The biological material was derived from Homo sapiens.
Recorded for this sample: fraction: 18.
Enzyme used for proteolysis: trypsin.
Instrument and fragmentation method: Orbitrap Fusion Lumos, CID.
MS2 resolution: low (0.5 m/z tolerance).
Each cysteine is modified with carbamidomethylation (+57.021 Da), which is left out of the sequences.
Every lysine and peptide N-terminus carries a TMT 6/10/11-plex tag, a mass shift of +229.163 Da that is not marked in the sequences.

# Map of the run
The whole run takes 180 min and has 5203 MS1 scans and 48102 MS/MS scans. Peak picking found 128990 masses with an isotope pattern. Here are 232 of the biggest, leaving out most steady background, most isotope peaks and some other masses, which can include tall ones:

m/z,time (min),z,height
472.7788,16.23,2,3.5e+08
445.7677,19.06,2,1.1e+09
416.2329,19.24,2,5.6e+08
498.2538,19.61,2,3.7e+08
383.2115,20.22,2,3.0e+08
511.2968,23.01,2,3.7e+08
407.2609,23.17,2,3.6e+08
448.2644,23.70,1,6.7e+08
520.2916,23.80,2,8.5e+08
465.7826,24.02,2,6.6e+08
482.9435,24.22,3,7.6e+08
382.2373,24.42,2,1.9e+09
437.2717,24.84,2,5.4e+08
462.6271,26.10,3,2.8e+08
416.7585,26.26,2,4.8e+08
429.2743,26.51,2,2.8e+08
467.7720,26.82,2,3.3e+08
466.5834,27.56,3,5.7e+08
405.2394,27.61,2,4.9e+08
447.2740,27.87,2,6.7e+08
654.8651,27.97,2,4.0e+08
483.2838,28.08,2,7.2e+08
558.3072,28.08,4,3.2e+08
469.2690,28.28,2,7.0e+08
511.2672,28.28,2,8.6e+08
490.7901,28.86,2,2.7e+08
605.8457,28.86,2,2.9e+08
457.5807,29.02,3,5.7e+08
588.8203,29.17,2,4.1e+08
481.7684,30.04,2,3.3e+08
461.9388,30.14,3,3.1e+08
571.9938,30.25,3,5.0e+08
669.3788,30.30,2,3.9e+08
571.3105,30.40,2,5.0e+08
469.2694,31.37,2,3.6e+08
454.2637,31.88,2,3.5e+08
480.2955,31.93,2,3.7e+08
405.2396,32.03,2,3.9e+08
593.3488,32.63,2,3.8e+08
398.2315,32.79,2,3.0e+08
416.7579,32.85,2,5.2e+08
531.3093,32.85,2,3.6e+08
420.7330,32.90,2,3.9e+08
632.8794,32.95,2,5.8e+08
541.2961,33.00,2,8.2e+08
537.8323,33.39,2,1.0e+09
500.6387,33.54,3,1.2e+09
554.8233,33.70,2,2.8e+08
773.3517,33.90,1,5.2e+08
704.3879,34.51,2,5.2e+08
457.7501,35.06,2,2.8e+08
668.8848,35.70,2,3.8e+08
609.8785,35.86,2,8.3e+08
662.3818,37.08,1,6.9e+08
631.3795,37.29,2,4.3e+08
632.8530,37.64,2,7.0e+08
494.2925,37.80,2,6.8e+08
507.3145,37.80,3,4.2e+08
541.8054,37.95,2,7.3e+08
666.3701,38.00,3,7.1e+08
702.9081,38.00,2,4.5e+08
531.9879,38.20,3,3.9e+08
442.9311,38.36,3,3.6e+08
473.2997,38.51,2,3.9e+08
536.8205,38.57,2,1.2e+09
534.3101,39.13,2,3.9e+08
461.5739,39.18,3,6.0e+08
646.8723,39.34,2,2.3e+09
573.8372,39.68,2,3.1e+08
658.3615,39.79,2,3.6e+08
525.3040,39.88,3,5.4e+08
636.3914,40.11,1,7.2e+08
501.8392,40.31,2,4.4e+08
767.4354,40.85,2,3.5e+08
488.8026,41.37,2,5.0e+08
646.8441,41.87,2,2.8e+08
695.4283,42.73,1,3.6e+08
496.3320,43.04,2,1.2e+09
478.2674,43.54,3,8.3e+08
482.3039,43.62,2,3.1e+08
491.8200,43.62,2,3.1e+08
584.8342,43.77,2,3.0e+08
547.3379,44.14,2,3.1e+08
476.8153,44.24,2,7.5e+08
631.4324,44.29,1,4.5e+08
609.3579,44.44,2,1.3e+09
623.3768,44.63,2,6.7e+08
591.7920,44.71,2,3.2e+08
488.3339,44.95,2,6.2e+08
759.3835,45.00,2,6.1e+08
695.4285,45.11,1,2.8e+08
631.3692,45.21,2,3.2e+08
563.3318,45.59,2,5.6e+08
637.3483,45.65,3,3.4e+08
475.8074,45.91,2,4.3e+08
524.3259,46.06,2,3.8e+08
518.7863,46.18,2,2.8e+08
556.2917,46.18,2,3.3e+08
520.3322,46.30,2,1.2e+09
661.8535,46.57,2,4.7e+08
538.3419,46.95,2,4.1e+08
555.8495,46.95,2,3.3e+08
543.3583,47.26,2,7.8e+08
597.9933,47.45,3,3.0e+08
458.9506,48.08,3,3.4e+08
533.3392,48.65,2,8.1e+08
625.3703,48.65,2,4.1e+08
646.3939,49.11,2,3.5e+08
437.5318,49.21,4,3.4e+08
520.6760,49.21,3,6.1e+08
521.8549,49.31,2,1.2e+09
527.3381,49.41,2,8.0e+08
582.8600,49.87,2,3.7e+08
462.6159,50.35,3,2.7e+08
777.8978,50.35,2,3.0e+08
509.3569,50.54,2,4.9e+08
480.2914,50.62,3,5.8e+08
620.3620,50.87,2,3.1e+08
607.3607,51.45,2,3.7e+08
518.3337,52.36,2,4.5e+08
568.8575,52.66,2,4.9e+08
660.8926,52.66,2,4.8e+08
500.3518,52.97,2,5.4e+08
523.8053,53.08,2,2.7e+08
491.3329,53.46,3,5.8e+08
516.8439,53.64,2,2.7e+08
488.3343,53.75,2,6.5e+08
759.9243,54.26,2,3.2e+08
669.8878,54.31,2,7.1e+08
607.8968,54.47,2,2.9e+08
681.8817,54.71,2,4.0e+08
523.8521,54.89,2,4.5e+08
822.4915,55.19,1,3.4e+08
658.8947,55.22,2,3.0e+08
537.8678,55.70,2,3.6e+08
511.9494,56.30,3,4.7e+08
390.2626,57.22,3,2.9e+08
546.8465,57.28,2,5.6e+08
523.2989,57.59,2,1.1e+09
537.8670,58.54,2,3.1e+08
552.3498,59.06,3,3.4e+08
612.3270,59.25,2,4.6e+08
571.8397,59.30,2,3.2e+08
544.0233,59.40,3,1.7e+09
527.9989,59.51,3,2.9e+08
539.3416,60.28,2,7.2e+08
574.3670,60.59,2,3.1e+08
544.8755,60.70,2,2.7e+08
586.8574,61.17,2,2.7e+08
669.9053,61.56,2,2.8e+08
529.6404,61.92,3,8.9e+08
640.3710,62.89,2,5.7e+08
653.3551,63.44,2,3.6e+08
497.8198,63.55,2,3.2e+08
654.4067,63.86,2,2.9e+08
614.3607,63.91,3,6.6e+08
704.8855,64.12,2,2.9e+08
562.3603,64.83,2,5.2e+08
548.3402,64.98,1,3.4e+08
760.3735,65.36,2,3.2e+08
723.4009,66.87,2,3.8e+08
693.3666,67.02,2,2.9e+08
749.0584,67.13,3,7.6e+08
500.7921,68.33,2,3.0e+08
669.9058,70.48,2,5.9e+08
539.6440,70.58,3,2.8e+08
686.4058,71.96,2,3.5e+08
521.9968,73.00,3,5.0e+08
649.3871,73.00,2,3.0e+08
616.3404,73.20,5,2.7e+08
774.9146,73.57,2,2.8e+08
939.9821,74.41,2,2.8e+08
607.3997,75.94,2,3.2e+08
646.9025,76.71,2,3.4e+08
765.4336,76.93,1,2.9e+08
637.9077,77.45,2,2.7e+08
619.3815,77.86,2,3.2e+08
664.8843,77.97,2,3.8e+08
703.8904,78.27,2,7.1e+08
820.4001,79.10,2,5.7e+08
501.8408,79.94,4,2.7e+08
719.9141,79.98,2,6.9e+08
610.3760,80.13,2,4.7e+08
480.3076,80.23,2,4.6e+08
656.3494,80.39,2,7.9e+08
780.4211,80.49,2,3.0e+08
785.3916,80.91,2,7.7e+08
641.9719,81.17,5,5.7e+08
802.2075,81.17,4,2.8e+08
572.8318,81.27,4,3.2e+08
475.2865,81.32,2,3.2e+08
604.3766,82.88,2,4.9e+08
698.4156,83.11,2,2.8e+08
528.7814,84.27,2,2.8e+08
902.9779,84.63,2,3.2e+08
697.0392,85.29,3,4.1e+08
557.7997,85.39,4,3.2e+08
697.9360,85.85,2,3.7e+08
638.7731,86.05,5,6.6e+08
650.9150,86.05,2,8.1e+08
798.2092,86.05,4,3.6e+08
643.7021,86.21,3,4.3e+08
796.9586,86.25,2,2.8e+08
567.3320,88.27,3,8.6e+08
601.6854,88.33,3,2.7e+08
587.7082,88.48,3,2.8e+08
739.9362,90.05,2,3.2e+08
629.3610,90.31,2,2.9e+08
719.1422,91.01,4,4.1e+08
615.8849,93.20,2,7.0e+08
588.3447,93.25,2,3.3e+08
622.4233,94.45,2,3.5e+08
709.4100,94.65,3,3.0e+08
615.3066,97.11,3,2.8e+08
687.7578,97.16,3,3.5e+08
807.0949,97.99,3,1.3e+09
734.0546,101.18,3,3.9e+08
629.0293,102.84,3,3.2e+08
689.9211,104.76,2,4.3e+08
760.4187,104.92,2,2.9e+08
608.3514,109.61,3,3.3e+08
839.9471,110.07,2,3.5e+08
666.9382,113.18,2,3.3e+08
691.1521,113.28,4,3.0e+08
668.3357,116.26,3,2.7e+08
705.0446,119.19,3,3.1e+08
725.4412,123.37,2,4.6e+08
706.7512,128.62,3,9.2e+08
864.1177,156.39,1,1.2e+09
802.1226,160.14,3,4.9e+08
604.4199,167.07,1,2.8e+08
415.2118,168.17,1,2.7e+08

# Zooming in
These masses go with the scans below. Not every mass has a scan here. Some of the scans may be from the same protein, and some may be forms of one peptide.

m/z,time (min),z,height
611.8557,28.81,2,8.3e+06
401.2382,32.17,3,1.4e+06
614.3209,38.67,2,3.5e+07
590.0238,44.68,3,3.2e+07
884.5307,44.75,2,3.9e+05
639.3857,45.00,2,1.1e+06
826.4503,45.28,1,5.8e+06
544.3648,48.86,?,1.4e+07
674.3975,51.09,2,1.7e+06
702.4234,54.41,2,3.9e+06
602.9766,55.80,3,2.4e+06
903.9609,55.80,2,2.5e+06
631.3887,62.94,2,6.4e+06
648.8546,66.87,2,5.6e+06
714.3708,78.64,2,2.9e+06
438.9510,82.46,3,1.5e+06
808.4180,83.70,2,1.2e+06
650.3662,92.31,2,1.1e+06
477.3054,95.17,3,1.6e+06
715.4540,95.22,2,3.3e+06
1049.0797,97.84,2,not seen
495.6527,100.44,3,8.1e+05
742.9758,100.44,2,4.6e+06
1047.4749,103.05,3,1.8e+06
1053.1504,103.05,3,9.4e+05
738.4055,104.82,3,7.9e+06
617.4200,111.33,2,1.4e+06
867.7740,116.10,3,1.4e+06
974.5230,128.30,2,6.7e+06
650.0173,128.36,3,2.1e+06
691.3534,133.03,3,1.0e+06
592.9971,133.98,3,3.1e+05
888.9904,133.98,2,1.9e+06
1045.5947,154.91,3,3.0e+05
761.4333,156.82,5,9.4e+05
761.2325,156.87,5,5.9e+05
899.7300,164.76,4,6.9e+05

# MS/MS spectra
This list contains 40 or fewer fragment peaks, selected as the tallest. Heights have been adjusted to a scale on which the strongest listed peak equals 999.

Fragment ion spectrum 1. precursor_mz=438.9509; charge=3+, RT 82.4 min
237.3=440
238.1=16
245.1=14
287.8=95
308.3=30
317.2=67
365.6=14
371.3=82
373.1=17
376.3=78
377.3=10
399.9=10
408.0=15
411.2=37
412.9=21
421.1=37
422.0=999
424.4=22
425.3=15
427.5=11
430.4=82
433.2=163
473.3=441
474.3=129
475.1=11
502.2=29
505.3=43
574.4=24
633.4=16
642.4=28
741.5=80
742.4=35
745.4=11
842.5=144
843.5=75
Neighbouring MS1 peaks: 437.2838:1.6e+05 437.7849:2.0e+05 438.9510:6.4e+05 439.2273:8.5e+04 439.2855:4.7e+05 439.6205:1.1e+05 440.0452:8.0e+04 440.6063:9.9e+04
What it could be: unassigned

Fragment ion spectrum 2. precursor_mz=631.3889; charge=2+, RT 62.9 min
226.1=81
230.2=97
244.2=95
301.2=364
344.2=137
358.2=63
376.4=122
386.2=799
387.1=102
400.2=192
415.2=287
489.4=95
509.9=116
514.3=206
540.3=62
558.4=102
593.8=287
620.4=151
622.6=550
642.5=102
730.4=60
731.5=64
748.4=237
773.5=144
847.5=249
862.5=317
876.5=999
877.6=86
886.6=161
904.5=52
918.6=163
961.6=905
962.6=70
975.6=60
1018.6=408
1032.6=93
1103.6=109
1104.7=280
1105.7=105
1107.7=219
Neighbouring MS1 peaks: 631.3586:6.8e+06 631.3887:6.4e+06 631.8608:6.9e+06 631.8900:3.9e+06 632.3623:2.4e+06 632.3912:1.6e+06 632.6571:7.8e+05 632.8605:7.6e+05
What it could be: {"NAVQMLK": "99%"}
What each peak is: p-H2O²⁺ 622.6, b2 415.2, y5 847.5, y4 748.4, b3 514.3, y6 918.6, b6 886.6, y3 620.4, b5 773.5, b1 344.2, y1 376.4, b4 642.5, y2 489.4, y4-NH3 731.5, y1-H2O 358.2, y4-H2O 730.4

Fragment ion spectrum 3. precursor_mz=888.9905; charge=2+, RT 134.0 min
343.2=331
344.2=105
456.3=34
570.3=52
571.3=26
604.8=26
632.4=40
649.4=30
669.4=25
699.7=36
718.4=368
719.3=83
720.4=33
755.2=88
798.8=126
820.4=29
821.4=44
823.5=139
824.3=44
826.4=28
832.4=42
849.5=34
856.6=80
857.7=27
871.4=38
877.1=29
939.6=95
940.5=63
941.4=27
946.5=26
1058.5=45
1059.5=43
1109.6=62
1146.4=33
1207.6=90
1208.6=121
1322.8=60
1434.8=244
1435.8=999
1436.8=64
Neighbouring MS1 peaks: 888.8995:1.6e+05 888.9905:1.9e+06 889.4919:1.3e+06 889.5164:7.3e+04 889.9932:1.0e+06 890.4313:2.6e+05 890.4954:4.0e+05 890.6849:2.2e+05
What it could be: {"AFLASPEYVNLPIN": "99%"}
What each peak is: y3 343.2, b11 1434.8, b9 1207.6, y5 570.3, y9 1058.5, y7 832.4, b4 632.4, y4 456.3, y5 iso1 571.3, y6 669.4

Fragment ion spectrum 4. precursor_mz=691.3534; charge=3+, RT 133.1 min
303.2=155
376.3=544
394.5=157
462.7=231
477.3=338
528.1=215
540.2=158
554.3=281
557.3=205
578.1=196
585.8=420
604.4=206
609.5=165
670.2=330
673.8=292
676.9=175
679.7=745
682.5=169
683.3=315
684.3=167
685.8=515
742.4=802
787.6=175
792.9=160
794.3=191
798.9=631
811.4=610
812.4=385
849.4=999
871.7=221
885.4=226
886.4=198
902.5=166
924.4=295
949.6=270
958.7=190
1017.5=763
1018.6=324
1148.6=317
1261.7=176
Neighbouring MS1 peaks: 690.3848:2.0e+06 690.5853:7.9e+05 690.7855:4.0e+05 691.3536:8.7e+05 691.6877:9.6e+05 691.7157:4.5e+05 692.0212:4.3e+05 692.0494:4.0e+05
What it could be: {"ILTMVDDMLQENHQR": "99%"}
What each peak is: b7 1017.5, y6 811.4, y9²⁺ 585.8, y6 iso1 812.4, b7 iso1 1018.6, b8 1148.6, y5 683.3, y7 924.4, y4 554.3, b14²⁺ 949.6, y7²⁺ 462.7, b13²⁺ 885.4, y8²⁺ 528.1, b3 557.3, y6-NH3 794.3, b9 1261.7, b5 787.6, y5 iso1 684.3, b6 902.5, y2 303.2

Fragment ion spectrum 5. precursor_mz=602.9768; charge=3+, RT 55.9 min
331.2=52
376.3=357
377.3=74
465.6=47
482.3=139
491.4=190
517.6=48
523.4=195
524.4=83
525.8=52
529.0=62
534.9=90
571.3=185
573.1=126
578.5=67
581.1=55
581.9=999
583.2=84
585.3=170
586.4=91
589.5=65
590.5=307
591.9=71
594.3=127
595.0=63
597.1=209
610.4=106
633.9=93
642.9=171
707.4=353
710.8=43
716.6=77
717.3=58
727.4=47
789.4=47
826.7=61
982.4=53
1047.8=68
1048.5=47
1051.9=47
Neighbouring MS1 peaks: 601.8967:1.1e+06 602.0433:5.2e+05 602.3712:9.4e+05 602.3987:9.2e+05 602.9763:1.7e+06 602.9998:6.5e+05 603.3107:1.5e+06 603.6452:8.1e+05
What it could be: {"STPDSTYSESFK": "99%"}
What each peak is: y1 376.3, b11-H2O²⁺ 707.4, b9-H2O²⁺ 590.5, p-H2O³⁺ 597.1, y2 523.4, b7²⁺ 491.4, b10²⁺ 642.9, b7-H2O²⁺ 482.3, y3 610.4, b10-H2O²⁺ 633.9, b8²⁺ 534.9, y2 iso1 524.4, b11²⁺ 716.6, y1 iso1 377.3, y8²⁺ 589.5, b8-H2O²⁺ 525.8

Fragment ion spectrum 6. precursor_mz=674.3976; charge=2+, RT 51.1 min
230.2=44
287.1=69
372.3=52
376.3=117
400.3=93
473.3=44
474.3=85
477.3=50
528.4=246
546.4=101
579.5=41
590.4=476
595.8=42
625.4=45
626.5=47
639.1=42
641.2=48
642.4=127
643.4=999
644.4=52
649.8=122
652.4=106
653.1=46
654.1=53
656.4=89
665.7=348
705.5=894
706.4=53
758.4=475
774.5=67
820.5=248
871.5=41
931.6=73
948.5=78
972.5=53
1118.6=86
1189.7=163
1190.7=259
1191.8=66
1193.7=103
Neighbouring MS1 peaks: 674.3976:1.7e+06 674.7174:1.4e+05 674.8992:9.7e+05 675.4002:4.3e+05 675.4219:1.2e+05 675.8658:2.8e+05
What it could be: {"GIQN[Deamidated]DLTK": "98%"}
What each peak is: b4 643.4, y4 705.5, y3 590.4, b5 758.4, p-H2O²⁺ 665.7, y5 820.5, b3 528.4, y1 376.3, b2 400.3, y6 948.5, y6-NH3 931.6, b1 287.1, y4 iso1 706.4, b7 972.5, b4 iso1 644.4, a2 372.3, y2 477.3, b4-H2O 625.4, b6 871.5

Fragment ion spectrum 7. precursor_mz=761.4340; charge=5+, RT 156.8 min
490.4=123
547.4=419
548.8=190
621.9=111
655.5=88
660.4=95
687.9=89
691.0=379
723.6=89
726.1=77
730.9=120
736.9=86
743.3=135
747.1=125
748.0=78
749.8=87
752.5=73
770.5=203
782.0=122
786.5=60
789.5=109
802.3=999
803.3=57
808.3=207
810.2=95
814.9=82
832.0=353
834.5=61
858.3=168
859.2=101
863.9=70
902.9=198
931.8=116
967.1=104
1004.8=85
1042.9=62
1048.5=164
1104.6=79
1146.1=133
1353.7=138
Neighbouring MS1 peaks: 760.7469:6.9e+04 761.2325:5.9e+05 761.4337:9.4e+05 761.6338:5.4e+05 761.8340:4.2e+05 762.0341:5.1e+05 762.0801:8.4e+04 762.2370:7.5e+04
What it could be: {"LLESKEELDSLM[Oxidation]TDETIANVPILILGNK as its M+1 isotope": "90%"}
What each peak is: b10²⁺ 802.3, y3 547.4, y11²⁺ 691.0, b20²⁺ 1353.7, b16-H2O²⁺ 1146.1, y2 490.4, y4 660.4, b15²⁺ 1104.6

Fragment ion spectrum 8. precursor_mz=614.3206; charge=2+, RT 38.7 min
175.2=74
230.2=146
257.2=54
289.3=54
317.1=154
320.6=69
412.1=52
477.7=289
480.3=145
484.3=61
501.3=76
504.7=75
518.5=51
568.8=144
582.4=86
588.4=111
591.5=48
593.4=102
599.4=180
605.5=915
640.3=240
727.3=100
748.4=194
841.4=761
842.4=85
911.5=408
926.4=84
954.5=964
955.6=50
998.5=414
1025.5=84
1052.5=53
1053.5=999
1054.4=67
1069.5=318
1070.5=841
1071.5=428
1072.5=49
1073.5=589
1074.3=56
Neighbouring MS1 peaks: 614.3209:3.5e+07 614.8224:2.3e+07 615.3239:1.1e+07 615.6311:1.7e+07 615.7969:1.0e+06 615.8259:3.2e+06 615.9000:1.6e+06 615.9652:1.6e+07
What it could be: {"SYCSNLVR": "99%"}
What each peak is: b7 1053.5, b6 954.5, p-H2O²⁺ 605.5, b5 841.4, y7 911.5, b3 640.3, y6 748.4, b1 317.1, b2 480.3, y5 588.4, b4 727.3, b5 iso1 842.4, a6 926.4, a7 1025.5, y4 501.3, y1 175.2, b7 iso1 1054.4, y4-NH3 484.3, y2-NH3 257.2, a1 289.3, b6 iso1 955.6

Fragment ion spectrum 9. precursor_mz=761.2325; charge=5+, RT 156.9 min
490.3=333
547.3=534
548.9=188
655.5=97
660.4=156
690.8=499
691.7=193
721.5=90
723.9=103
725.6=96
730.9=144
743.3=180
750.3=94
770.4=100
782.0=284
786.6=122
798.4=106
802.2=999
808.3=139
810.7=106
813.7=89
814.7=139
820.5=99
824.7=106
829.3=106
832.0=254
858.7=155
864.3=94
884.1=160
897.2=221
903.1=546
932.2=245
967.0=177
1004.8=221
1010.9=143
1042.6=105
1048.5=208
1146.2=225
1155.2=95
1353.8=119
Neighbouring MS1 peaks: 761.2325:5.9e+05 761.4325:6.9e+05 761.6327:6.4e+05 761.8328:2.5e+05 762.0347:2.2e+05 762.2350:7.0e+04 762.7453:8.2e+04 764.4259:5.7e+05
What it could be: {"LLESKEELDSLM[Oxidation]TDETIANVPILILGNK": "90%"}
What each peak is: b10²⁺ 802.2, y3 547.3, y11²⁺ 690.8, y2 490.3, b12²⁺ 932.2, b16-H2O²⁺ 1146.2, y8²⁺ 548.9, y4 660.4, b11²⁺ 858.7, b20²⁺ 1353.8, b16²⁺ 1155.2

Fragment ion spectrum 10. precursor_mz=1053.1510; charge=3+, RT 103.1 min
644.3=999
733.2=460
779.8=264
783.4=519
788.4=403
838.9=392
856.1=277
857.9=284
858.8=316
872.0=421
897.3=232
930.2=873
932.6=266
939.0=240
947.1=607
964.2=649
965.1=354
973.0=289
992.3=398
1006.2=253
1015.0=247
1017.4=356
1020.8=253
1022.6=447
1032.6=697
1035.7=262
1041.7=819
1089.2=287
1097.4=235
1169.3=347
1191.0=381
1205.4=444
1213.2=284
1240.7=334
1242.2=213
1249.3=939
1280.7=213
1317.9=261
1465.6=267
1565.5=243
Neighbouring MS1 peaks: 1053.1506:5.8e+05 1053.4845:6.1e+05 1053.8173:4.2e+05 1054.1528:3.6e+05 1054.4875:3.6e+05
What it could be: {"MSAQESTPIM[Oxidation]NGVTGPDGEDYSPWADR as its M+1 isotope": "10%", "MSAQESTPIM[Oxidation]N[Deamidated]GVTGPDGEDYSPWADR": "5%", "M[Oxidation]SAQESTPIMNGVTGPDGEDYSPWADR as its M+1 isotope": "5%", "other": "80%"}
What each peak is (top candidate): y5 644.3, y14²⁺ 783.4, y13²⁺ 733.2, y18²⁺ 992.3, y22²⁺ 1191.0, y14 1565.5, y20²⁺ 1097.4

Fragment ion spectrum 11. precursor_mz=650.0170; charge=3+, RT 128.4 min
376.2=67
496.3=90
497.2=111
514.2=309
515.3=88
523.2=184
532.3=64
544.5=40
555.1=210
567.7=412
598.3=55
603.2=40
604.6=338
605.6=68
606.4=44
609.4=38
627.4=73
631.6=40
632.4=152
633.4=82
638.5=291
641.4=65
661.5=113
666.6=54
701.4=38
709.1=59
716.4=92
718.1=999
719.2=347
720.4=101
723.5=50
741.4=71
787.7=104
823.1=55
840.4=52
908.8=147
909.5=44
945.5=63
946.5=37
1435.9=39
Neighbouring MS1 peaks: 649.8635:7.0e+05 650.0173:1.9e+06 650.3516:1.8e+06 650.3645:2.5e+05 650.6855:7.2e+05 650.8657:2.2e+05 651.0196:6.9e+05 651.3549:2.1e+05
Against scan 3, the neutral mass is about 171.06 Da heavier. Recurring here: that scan's b4. Shifted by that mass: scan 3's y3 to 514.2 (y5 here), y4 to 627.4 (y6 here), y5 to 741.4 (y7 here), y6 to 840.4 (y8 here).
What it could be: {"AFLASPEYVNLPINGN": "90%"}
What each peak is: b11²⁺ 718.1, b9²⁺ 604.6, y5 514.2, b8²⁺ 555.1, b4 632.4, b15²⁺ 908.8, b10²⁺ 661.5, y5-NH3 497.2, y5-H2O 496.3, y5 iso1 515.3, b4 iso1 633.4, y6 627.4, y7 741.4, b7 945.5, b11-H2O²⁺ 709.1, b13²⁺ 823.1, y8 840.4, y7-H2O 723.5, b5-H2O 701.4, y6-H2O 609.4, b7 iso1 946.5

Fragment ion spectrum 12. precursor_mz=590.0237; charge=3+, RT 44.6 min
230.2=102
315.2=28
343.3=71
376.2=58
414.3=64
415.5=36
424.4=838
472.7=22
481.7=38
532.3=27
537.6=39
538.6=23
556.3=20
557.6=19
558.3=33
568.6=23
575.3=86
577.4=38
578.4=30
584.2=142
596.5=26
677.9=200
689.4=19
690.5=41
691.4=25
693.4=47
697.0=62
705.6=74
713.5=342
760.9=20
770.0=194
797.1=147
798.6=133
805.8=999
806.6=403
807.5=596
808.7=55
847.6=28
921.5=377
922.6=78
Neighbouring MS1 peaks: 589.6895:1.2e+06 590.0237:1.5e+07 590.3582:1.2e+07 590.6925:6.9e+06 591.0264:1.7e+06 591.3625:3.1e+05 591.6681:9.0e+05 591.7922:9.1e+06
What it could be: {"LAYQTDNKK": "99%"}
What each peak is: y3²⁺ 424.4, b6 921.5, y8²⁺ 713.5, y7²⁺ 677.9, p-H2O³⁺ 584.2, b6 iso1 922.6, b4 705.6, b1 343.3, b2 414.3, b8²⁺ 697.0, y1 376.2, b3 577.4, y3 847.6, y5²⁺ 532.3, y6²⁺ 596.5

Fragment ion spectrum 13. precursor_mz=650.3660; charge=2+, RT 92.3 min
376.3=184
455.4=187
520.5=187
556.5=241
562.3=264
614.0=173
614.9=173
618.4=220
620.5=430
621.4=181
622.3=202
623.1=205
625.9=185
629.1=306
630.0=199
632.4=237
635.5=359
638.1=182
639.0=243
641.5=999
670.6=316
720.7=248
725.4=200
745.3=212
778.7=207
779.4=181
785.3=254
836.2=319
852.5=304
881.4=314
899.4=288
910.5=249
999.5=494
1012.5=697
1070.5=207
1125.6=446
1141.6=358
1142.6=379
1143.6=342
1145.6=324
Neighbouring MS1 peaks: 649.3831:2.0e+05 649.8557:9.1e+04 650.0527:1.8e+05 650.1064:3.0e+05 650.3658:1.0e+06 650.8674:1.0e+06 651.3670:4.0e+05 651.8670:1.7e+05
What it could be: {"AFNYSSLLR": "99%"}
What each peak is: p-H2O²⁺ 641.5, b7 1012.5, y8 999.5, b8 1125.6, b6-H2O 881.4, y7 852.5, b6 899.4, b3 562.3, b4 725.4

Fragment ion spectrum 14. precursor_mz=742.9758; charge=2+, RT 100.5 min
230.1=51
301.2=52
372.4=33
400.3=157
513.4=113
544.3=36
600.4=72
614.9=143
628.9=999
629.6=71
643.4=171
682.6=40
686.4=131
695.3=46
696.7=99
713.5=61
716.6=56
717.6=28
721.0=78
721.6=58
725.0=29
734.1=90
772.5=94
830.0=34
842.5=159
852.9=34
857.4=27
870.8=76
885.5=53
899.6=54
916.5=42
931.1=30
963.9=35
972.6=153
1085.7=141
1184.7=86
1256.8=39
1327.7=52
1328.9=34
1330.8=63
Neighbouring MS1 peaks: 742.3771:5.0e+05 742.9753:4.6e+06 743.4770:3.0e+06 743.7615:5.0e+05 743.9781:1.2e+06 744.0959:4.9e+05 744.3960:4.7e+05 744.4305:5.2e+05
What it could be: {"AVISLEGKPL": "99%"}
What each peak is: b8²⁺ 628.9, y4 643.4, b6 842.5, b2 400.3, y7 972.6, y8 1085.7, b3 513.4, y5 772.5, p-H2O²⁺ 734.1, y9 1184.7, b4 600.4, b5 713.5, b7 899.6, y6 885.5, b1 301.2, b8 1256.8, a2 372.4

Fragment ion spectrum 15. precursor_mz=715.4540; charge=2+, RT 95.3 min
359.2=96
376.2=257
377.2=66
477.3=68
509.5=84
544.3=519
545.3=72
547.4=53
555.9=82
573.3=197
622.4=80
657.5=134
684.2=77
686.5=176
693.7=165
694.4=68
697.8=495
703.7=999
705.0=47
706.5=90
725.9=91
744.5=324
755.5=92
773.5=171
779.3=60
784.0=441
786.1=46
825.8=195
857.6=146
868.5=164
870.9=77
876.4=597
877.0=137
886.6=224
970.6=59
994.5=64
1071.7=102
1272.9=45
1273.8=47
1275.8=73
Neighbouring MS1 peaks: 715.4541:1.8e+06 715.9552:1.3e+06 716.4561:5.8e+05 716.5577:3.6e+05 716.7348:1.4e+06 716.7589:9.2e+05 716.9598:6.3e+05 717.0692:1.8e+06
What it could be: {"ETLLSLPAK": "99%"}
What each peak is: y3 544.3, y5 744.5, y1 376.2, b6 886.6, b3 573.3, b4 686.5, b5 773.5, b6-H2O 868.5, y6 857.6, y4 657.5, y8 1071.7, b1 359.2, b5-H2O 755.5, p-H2O²⁺ 706.5, y1 iso1 377.2, y7 970.6

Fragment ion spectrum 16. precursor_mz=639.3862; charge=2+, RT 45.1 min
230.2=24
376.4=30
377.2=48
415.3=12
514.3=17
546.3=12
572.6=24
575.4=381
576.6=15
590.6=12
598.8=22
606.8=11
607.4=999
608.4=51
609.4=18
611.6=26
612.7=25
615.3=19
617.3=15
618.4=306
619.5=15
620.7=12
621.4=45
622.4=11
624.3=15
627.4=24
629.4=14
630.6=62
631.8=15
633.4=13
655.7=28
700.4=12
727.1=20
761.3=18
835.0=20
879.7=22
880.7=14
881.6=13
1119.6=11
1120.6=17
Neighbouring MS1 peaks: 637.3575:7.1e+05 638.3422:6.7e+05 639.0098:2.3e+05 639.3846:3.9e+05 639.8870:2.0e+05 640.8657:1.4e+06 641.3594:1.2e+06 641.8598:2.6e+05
What it could be: {"NAVQM[Oxidation]LK": "90%"}
What each peak is: y3-H2O 618.4, p-H2O²⁺ 630.6, y1 376.4, y3-H2O iso1 619.5

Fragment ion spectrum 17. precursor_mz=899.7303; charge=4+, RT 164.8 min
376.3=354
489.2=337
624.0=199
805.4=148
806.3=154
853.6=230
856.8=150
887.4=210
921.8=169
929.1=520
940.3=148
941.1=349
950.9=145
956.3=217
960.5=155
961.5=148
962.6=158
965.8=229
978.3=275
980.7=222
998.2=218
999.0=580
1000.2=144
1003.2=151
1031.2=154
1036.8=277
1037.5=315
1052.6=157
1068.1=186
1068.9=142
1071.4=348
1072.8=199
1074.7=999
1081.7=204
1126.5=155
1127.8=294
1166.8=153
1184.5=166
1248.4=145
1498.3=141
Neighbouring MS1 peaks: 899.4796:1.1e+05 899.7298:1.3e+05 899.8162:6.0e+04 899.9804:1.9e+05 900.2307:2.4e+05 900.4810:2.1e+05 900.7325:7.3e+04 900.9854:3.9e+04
What it could be: {"TLM[Oxidation]VDPSQEVQENYNFLLQLQEELLK": "60%", "other": "40%"}
What each peak is: y1 376.3, b16²⁺ 1071.4, y2 489.2, b17²⁺ 1127.8, b9²⁺ 624.0, b18²⁺ 1184.5, y16²⁺ 1126.5, y17-H2O²⁺ 1166.8, b14²⁺ or y13²⁺ 940.3, b5 805.4, b19²⁺ 1248.4

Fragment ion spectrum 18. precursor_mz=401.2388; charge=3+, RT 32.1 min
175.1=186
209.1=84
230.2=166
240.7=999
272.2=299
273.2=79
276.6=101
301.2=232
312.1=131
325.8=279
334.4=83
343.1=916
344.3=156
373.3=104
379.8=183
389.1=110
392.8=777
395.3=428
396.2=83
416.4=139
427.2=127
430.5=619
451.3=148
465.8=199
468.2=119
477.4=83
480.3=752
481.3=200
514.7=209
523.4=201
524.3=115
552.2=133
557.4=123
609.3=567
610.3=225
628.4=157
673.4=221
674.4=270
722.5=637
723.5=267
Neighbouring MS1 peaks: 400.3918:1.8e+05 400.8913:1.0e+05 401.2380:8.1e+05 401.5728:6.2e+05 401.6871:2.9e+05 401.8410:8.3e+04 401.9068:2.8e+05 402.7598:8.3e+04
What it could be: {"APPGGLHAPR": "99%"}
What each peak is: y4²⁺ 240.7, y3 343.1, y4 480.3, b6 722.5, b7²⁺ 430.5, b5 609.3, p-H2O³⁺ 395.3, y2 272.2, y6²⁺ 325.8, b6 iso1 723.5, b1 301.2, b5 iso1 610.3, y4 iso1 481.3, b8²⁺ 465.8, y1 175.1, y9²⁺ 451.3, b4 552.2

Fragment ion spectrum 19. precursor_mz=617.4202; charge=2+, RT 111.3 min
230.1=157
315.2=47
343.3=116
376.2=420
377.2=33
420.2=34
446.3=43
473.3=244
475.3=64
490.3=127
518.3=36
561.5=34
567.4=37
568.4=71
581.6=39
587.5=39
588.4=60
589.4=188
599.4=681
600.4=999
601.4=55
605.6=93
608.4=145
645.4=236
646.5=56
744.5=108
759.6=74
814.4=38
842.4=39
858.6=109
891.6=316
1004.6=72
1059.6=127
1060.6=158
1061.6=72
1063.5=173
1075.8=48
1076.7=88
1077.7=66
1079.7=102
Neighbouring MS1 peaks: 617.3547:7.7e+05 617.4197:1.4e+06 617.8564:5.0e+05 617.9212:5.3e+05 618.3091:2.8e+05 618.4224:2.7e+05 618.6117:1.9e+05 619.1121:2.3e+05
What it could be: {"IFVGLVK": "99%"}
What each peak is: y1 376.2, y6 891.6, b2-NH3 473.3, y4 645.4, b3 589.4, p-H2O²⁺ 608.4, b2 490.3, b1 343.3, b6 858.6, y5 744.5, b5 759.6, y2 475.3, y3 588.4, a1 315.2, y6²⁺ 446.3, a3 561.5, y1 iso1 377.2

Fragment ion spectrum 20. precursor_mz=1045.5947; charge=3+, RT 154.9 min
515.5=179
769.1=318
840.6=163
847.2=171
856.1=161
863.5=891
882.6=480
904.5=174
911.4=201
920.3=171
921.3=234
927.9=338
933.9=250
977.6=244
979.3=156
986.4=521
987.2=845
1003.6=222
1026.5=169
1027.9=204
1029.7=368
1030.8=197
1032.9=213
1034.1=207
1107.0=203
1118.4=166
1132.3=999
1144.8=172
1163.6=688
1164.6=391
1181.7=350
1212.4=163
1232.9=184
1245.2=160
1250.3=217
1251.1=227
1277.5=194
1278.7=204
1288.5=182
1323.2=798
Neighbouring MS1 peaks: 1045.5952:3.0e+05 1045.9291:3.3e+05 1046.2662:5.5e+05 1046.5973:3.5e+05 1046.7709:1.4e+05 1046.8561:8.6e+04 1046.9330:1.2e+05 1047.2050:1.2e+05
What it could be: {"SLIEKPPILSSSFNPITGTMLAGFR": "60%", "other": "40%"}
What each peak is: y11 1163.6, b14²⁺ 986.4, y11 iso1 1164.6, b5 1029.7, b10²⁺ 769.1, b14-H2O²⁺ 977.6, b5 iso1 1030.8, y12 1277.5, b5²⁺ or a3 515.5, b12-H2O²⁺ 847.2, b19-H2O²⁺ 1212.4, b12²⁺ 856.1

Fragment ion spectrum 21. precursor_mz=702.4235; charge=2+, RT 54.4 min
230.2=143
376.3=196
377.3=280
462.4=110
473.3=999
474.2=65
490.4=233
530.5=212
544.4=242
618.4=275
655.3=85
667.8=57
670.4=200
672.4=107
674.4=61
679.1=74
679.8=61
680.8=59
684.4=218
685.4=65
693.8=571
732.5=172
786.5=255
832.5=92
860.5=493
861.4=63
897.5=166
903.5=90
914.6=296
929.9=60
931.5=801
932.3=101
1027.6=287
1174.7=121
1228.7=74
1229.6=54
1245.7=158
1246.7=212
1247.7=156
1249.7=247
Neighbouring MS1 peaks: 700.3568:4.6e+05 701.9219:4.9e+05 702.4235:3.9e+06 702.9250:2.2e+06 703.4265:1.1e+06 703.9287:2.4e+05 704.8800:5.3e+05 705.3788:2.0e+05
What it could be: {"FIQNQAPK": "99%"}
What each peak is: y2 473.3, b6 931.5, p-H2O²⁺ 693.8, b5 860.5, y6 914.6, y7 1027.6, b1 377.3, b3 618.4, y5 786.5, y3 544.4, b2 490.4, y1 376.3, b4 732.5, y6-NH3 897.5, a2 462.4, y4 672.4, a5 832.5, a6 903.5, y4-NH3 655.3, y2 iso1 474.2, b5 iso1 861.4

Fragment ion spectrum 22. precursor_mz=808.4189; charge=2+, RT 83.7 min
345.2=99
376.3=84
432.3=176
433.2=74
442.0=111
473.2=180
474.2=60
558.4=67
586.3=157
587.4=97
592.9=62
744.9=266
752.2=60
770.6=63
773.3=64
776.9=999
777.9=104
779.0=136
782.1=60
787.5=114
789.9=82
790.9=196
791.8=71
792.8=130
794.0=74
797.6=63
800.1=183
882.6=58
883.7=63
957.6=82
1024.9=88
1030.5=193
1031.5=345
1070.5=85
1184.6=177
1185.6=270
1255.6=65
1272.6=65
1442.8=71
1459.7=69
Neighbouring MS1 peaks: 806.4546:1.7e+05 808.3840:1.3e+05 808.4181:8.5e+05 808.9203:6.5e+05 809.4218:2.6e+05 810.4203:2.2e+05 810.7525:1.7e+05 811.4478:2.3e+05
What it could be: {"DQLPSWIDQER": "98%"}
What each peak is: y8 1030.5, b2 473.2, b8 1184.6, y3 432.3, b3 586.3, b1 345.2, a3 558.4, b5 770.6, b2 iso1 474.2

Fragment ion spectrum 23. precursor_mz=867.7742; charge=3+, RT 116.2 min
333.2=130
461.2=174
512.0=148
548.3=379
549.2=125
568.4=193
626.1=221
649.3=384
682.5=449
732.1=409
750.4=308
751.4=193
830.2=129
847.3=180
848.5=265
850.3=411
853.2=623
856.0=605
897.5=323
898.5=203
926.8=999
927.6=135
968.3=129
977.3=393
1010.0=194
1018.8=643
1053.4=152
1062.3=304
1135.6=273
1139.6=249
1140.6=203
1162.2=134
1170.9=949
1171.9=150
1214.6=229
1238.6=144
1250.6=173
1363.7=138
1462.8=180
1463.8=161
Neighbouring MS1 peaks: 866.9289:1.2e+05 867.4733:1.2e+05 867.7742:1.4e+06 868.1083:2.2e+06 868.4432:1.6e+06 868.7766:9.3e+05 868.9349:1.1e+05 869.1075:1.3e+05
What it could be: {"NTYNQTALDIVNQFTTSQASR": "99%"}
What each peak is: b14²⁺ 926.8, b19²⁺ 1170.9, b16-H2O²⁺ 1018.8, b13²⁺ 853.2, b10²⁺ 682.5, b5 850.3, b11²⁺ 732.1, b15²⁺ 977.3, y6 649.3, y5 548.3, y8 897.5, y7 750.4, b17-H2O²⁺ 1062.3, b8 1135.6, y10 1139.6, b20²⁺ 1214.6, y8 iso1 898.5, y10 iso1 1140.6, b8²⁺ 568.4, y7 iso1 751.4, b11 1462.8, y4 461.2, b9 1250.6, b11 iso1 1463.8, b7²⁺ 512.0, y11 1238.6, b10 1363.7, y3 333.2, y5 iso1 549.2

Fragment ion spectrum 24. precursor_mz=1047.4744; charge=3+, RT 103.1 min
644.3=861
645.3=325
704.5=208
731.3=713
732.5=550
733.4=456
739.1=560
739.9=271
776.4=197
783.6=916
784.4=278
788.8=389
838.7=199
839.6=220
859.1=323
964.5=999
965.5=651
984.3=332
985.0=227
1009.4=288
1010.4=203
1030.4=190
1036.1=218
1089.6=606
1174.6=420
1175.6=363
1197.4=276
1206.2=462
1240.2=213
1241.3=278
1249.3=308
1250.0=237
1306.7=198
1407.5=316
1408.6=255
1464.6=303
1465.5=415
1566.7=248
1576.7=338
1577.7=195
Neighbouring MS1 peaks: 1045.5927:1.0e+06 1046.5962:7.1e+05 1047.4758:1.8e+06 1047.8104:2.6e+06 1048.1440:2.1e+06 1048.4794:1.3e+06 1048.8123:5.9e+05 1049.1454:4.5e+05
What it could be: {"MSAQESTPIMNGVTGPDGEDYSPWADR": "90%"}
What each peak is: b7 964.5, y14²⁺ 783.6, y5 644.3, y6 731.3, b7 iso1 965.5, b9 1174.6, b13²⁺ 788.8, b9 iso1 1175.6, y18²⁺ 984.3, y5 iso1 645.3, y12 1407.5, b22²⁺ 1249.3, y13 1464.6, y8 1009.4, y12 iso1 1408.6, b22-H2O²⁺ 1240.2, y12²⁺ 704.5, y8 iso1 1010.4, b14²⁺ 838.7, b5 776.4

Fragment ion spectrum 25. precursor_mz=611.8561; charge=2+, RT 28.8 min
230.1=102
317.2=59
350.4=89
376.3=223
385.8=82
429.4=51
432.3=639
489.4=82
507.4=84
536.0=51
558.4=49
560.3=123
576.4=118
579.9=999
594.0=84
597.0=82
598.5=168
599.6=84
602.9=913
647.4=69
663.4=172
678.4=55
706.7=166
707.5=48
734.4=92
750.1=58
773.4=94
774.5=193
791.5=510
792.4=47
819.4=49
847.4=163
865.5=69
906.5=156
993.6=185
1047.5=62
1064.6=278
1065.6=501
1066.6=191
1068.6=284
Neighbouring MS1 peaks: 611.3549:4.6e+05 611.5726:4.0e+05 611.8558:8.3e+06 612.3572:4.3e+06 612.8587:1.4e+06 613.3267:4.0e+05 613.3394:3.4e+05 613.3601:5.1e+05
What it could be: {"SDQSSLK": "99%"}
What each peak is: p-H2O²⁺ 602.9, b2 432.3, y5 791.5, y1 376.3, y5-NH3 774.5, y4 663.4, b6 847.4, y6 906.5, b3 560.3, y3 576.4, y5-H2O 773.4, b5 734.4, y2 489.4, b4 647.4, b1 317.2, a6 819.4, y3-H2O 558.4, y5 iso1 792.4

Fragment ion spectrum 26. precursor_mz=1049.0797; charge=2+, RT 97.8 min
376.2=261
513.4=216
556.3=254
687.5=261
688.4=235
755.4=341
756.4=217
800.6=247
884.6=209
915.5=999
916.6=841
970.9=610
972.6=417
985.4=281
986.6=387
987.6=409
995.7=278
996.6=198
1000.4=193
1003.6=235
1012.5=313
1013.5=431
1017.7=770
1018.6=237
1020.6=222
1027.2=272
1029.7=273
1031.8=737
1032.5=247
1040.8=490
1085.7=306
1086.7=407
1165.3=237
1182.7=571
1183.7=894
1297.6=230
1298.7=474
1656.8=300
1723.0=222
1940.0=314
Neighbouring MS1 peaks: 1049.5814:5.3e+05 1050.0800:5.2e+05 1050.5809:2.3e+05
What it could be: {"LVNMLDAVQENQHK": "99%"}
What each peak is: b6 915.5, y8 1182.7, b7 986.6, y4 755.4, y6 1012.5, b8 1085.7, y1 376.2, b4 687.5, b3 556.3, b5 800.6, y9 1297.6, y4 iso1 756.4, y2 513.4, y5 884.6

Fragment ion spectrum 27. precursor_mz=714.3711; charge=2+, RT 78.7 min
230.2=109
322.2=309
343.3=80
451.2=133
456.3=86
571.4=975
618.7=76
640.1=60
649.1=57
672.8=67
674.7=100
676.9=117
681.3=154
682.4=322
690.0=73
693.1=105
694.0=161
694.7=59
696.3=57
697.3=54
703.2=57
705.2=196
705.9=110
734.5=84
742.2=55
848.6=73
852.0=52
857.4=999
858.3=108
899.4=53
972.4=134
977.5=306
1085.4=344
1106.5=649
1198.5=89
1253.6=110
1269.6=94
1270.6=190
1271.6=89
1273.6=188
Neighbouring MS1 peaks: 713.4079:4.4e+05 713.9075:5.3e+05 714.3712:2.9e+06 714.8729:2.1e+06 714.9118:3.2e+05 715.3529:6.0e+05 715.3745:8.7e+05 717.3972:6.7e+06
What it could be: {"IIDYNEEFR": "99%"}
What each peak is: y6 857.4, b3 571.4, b7 1106.5, y8 1085.4, y2 322.2, b6 977.5, p-H2O²⁺ 705.2, y7 972.4, y3 451.2, b8 1253.6, y6 iso1 858.3, b2 456.3, b4 734.5, b1 343.3, b5 848.6

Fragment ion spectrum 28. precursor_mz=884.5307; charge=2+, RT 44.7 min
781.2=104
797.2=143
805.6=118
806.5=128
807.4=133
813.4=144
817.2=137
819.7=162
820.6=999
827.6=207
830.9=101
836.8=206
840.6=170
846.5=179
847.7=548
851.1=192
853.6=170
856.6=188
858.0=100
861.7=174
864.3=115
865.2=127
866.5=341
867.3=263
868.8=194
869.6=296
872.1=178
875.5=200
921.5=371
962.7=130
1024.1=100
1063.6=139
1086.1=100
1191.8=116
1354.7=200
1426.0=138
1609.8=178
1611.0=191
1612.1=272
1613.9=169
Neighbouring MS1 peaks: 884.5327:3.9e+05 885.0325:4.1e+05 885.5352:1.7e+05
What it could be: {"LAYQTDNKK": "99%"}
What each peak is: y3 847.7, b6 921.5, y7 1354.7, p-H2O²⁺ 875.5, y5 1063.6, y8 1426.0, y4 962.7, b5 806.5, y6 1191.8

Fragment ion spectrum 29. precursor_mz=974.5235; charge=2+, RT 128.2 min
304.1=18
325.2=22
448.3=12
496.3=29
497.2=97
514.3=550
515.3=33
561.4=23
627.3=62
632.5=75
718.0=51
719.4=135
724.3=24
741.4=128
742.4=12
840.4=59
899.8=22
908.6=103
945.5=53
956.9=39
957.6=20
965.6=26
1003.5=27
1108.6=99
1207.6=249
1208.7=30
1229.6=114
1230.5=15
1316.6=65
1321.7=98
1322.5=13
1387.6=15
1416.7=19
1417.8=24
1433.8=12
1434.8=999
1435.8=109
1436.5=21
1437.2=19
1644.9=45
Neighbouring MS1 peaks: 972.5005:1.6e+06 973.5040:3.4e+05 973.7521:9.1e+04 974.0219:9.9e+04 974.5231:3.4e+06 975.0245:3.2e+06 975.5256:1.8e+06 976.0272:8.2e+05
Same neutral mass as scan 11, at another charge and at about the same time. Recurring here: that scan's b4, b7, y5, y6, y7 and y8.
What it could be: {"AFLASPEYVNLPINGN": "99%"}
What each peak is: b11 1434.8, y5 514.3, b9 1207.6, b5 719.4, y7 741.4, y11 1229.6, b11 iso1 1435.8, b8 1108.6, b10 1321.7, y5-NH3 497.2, b4 632.5, y12 1316.6, y6 627.3, y8 840.4, b7 945.5, b13 1644.9, y5 iso1 515.3, b9 iso1 1208.7, y5-H2O 496.3, y9 1003.5, p-H2O²⁺ 965.6, b11-NH3 1417.8, y7-NH3 724.3, b3 561.4, b11-H2O 1416.7, y3 304.1, y11 iso1 1230.5, y13 1387.6, b10 iso1 1322.5, b2 448.3, y7 iso1 742.4

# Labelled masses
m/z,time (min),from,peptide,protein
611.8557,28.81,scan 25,SDQSSLK,YTHDC2
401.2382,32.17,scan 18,APPGGLHAPR,C6orf132
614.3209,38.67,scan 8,SYCSNLVR,SUPT16H
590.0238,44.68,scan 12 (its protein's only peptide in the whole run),LAYQTDNKK,TTC19 (rests on one peptide)
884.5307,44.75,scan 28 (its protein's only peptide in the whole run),LAYQTDNKK,TTC19 (rests on one peptide)
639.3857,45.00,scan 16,NAVQM[Oxidation]LK,YTHDC2
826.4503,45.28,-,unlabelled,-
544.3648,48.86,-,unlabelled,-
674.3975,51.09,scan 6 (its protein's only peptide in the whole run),GIQN[Deamidated]DLTK,CAVIN2 (rests on one peptide)
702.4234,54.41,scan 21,FIQNQAPK,USP25
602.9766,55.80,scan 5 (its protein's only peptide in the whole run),STPDSTYSESFK,GRHL2 (rests on one peptide)
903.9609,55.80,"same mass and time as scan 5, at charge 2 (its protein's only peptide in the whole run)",STPDSTYSESFK,GRHL2 (rests on one peptide)
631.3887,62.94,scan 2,NAVQMLK,YTHDC2
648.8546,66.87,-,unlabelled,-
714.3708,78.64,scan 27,IIDYNEEFR,DYNC2H1
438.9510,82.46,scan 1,unlabelled,-
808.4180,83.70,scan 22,DQLPSWIDQER,DYNC2H1
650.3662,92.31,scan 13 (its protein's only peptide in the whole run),AFNYSSLLR,ZNF813 (or a close relative) (rests on one peptide)
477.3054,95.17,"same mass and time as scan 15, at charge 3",ETLLSLPAK,C6orf132
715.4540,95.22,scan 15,ETLLSLPAK,C6orf132
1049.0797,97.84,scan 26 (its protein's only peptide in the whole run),LVNMLDAVQENQHK,CAVIN2 (rests on one peptide)
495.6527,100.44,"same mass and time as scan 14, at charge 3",AVISLEGKPL,CFL1
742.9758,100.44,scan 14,AVISLEGKPL,CFL1
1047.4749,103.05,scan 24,MSAQESTPIMNGVTGPDGEDYSPWADR,BAIAP2
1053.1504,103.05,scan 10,MSAQESTPIM[Oxidation]NGVTGPDGEDYSPWADR as its M+1 isotope (only a guess),"BAIAP2, if the peptide is right"
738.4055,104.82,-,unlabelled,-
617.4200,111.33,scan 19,IFVGLVK,DYNC2H1
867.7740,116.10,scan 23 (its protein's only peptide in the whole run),NTYNQTALDIVNQFTTSQASR,CASKIN2 (rests on one peptide)
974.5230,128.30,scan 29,AFLASPEYVNLPINGN,GSTP1
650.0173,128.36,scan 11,AFLASPEYVNLPINGN,GSTP1
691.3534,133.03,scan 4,ILTMVDDMLQENHQR,ATP6V1H
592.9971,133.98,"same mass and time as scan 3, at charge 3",AFLASPEYVNLPIN,GSTP1
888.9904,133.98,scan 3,AFLASPEYVNLPIN,GSTP1
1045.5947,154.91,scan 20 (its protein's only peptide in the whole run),SLIEKPPILSSSFNPITGTMLAGFR (uncertain),"MED19, if the peptide is right (rests on one peptide)"
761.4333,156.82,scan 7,LLESKEELDSLM[Oxidation]TDETIANVPILILGNK as its M+1 isotope,SAR1B
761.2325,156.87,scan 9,LLESKEELDSLM[Oxidation]TDETIANVPILILGNK,SAR1B
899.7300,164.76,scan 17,TLM[Oxidation]VDPSQEVQENYNFLLQLQEELLK (uncertain),"SUPT16H, if the peptide is right"

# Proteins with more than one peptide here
- Scans 2, 16 and 25: 2 peptides of 3'-5' RNA helicase YTHDC2 (YTHDC2, Q9H6S0). These scans cover residues 808-814 and 1248-1254 of its 1430 residues.
- Scans 3, 11 and 29: 2 peptides of Glutathione S-transferase P (GSTP1, P09211). These scans cover residues 192-207 of its 210 residues.
- Scans 6 and 26: 2 peptides of Caveolae-associated protein 2 (CAVIN2, O95810). These scans cover residues 65-78 and 92-99 of its 425 residues.
- Scans 15 and 18: 2 peptides of Uncharacterized protein C6orf132 (C6orf132, Q5T0Z8). These scans cover residues 513-521 and 1110-1119 of its 1188 residues.
- Scans 19, 22 and 27: 3 peptides of Cytoplasmic dynein 2 heavy chain 1 (DYNC2H1, Q8NCM8). These scans cover residues 1727-1733, 3359-3367 and 3612-3622 of its 4307 residues.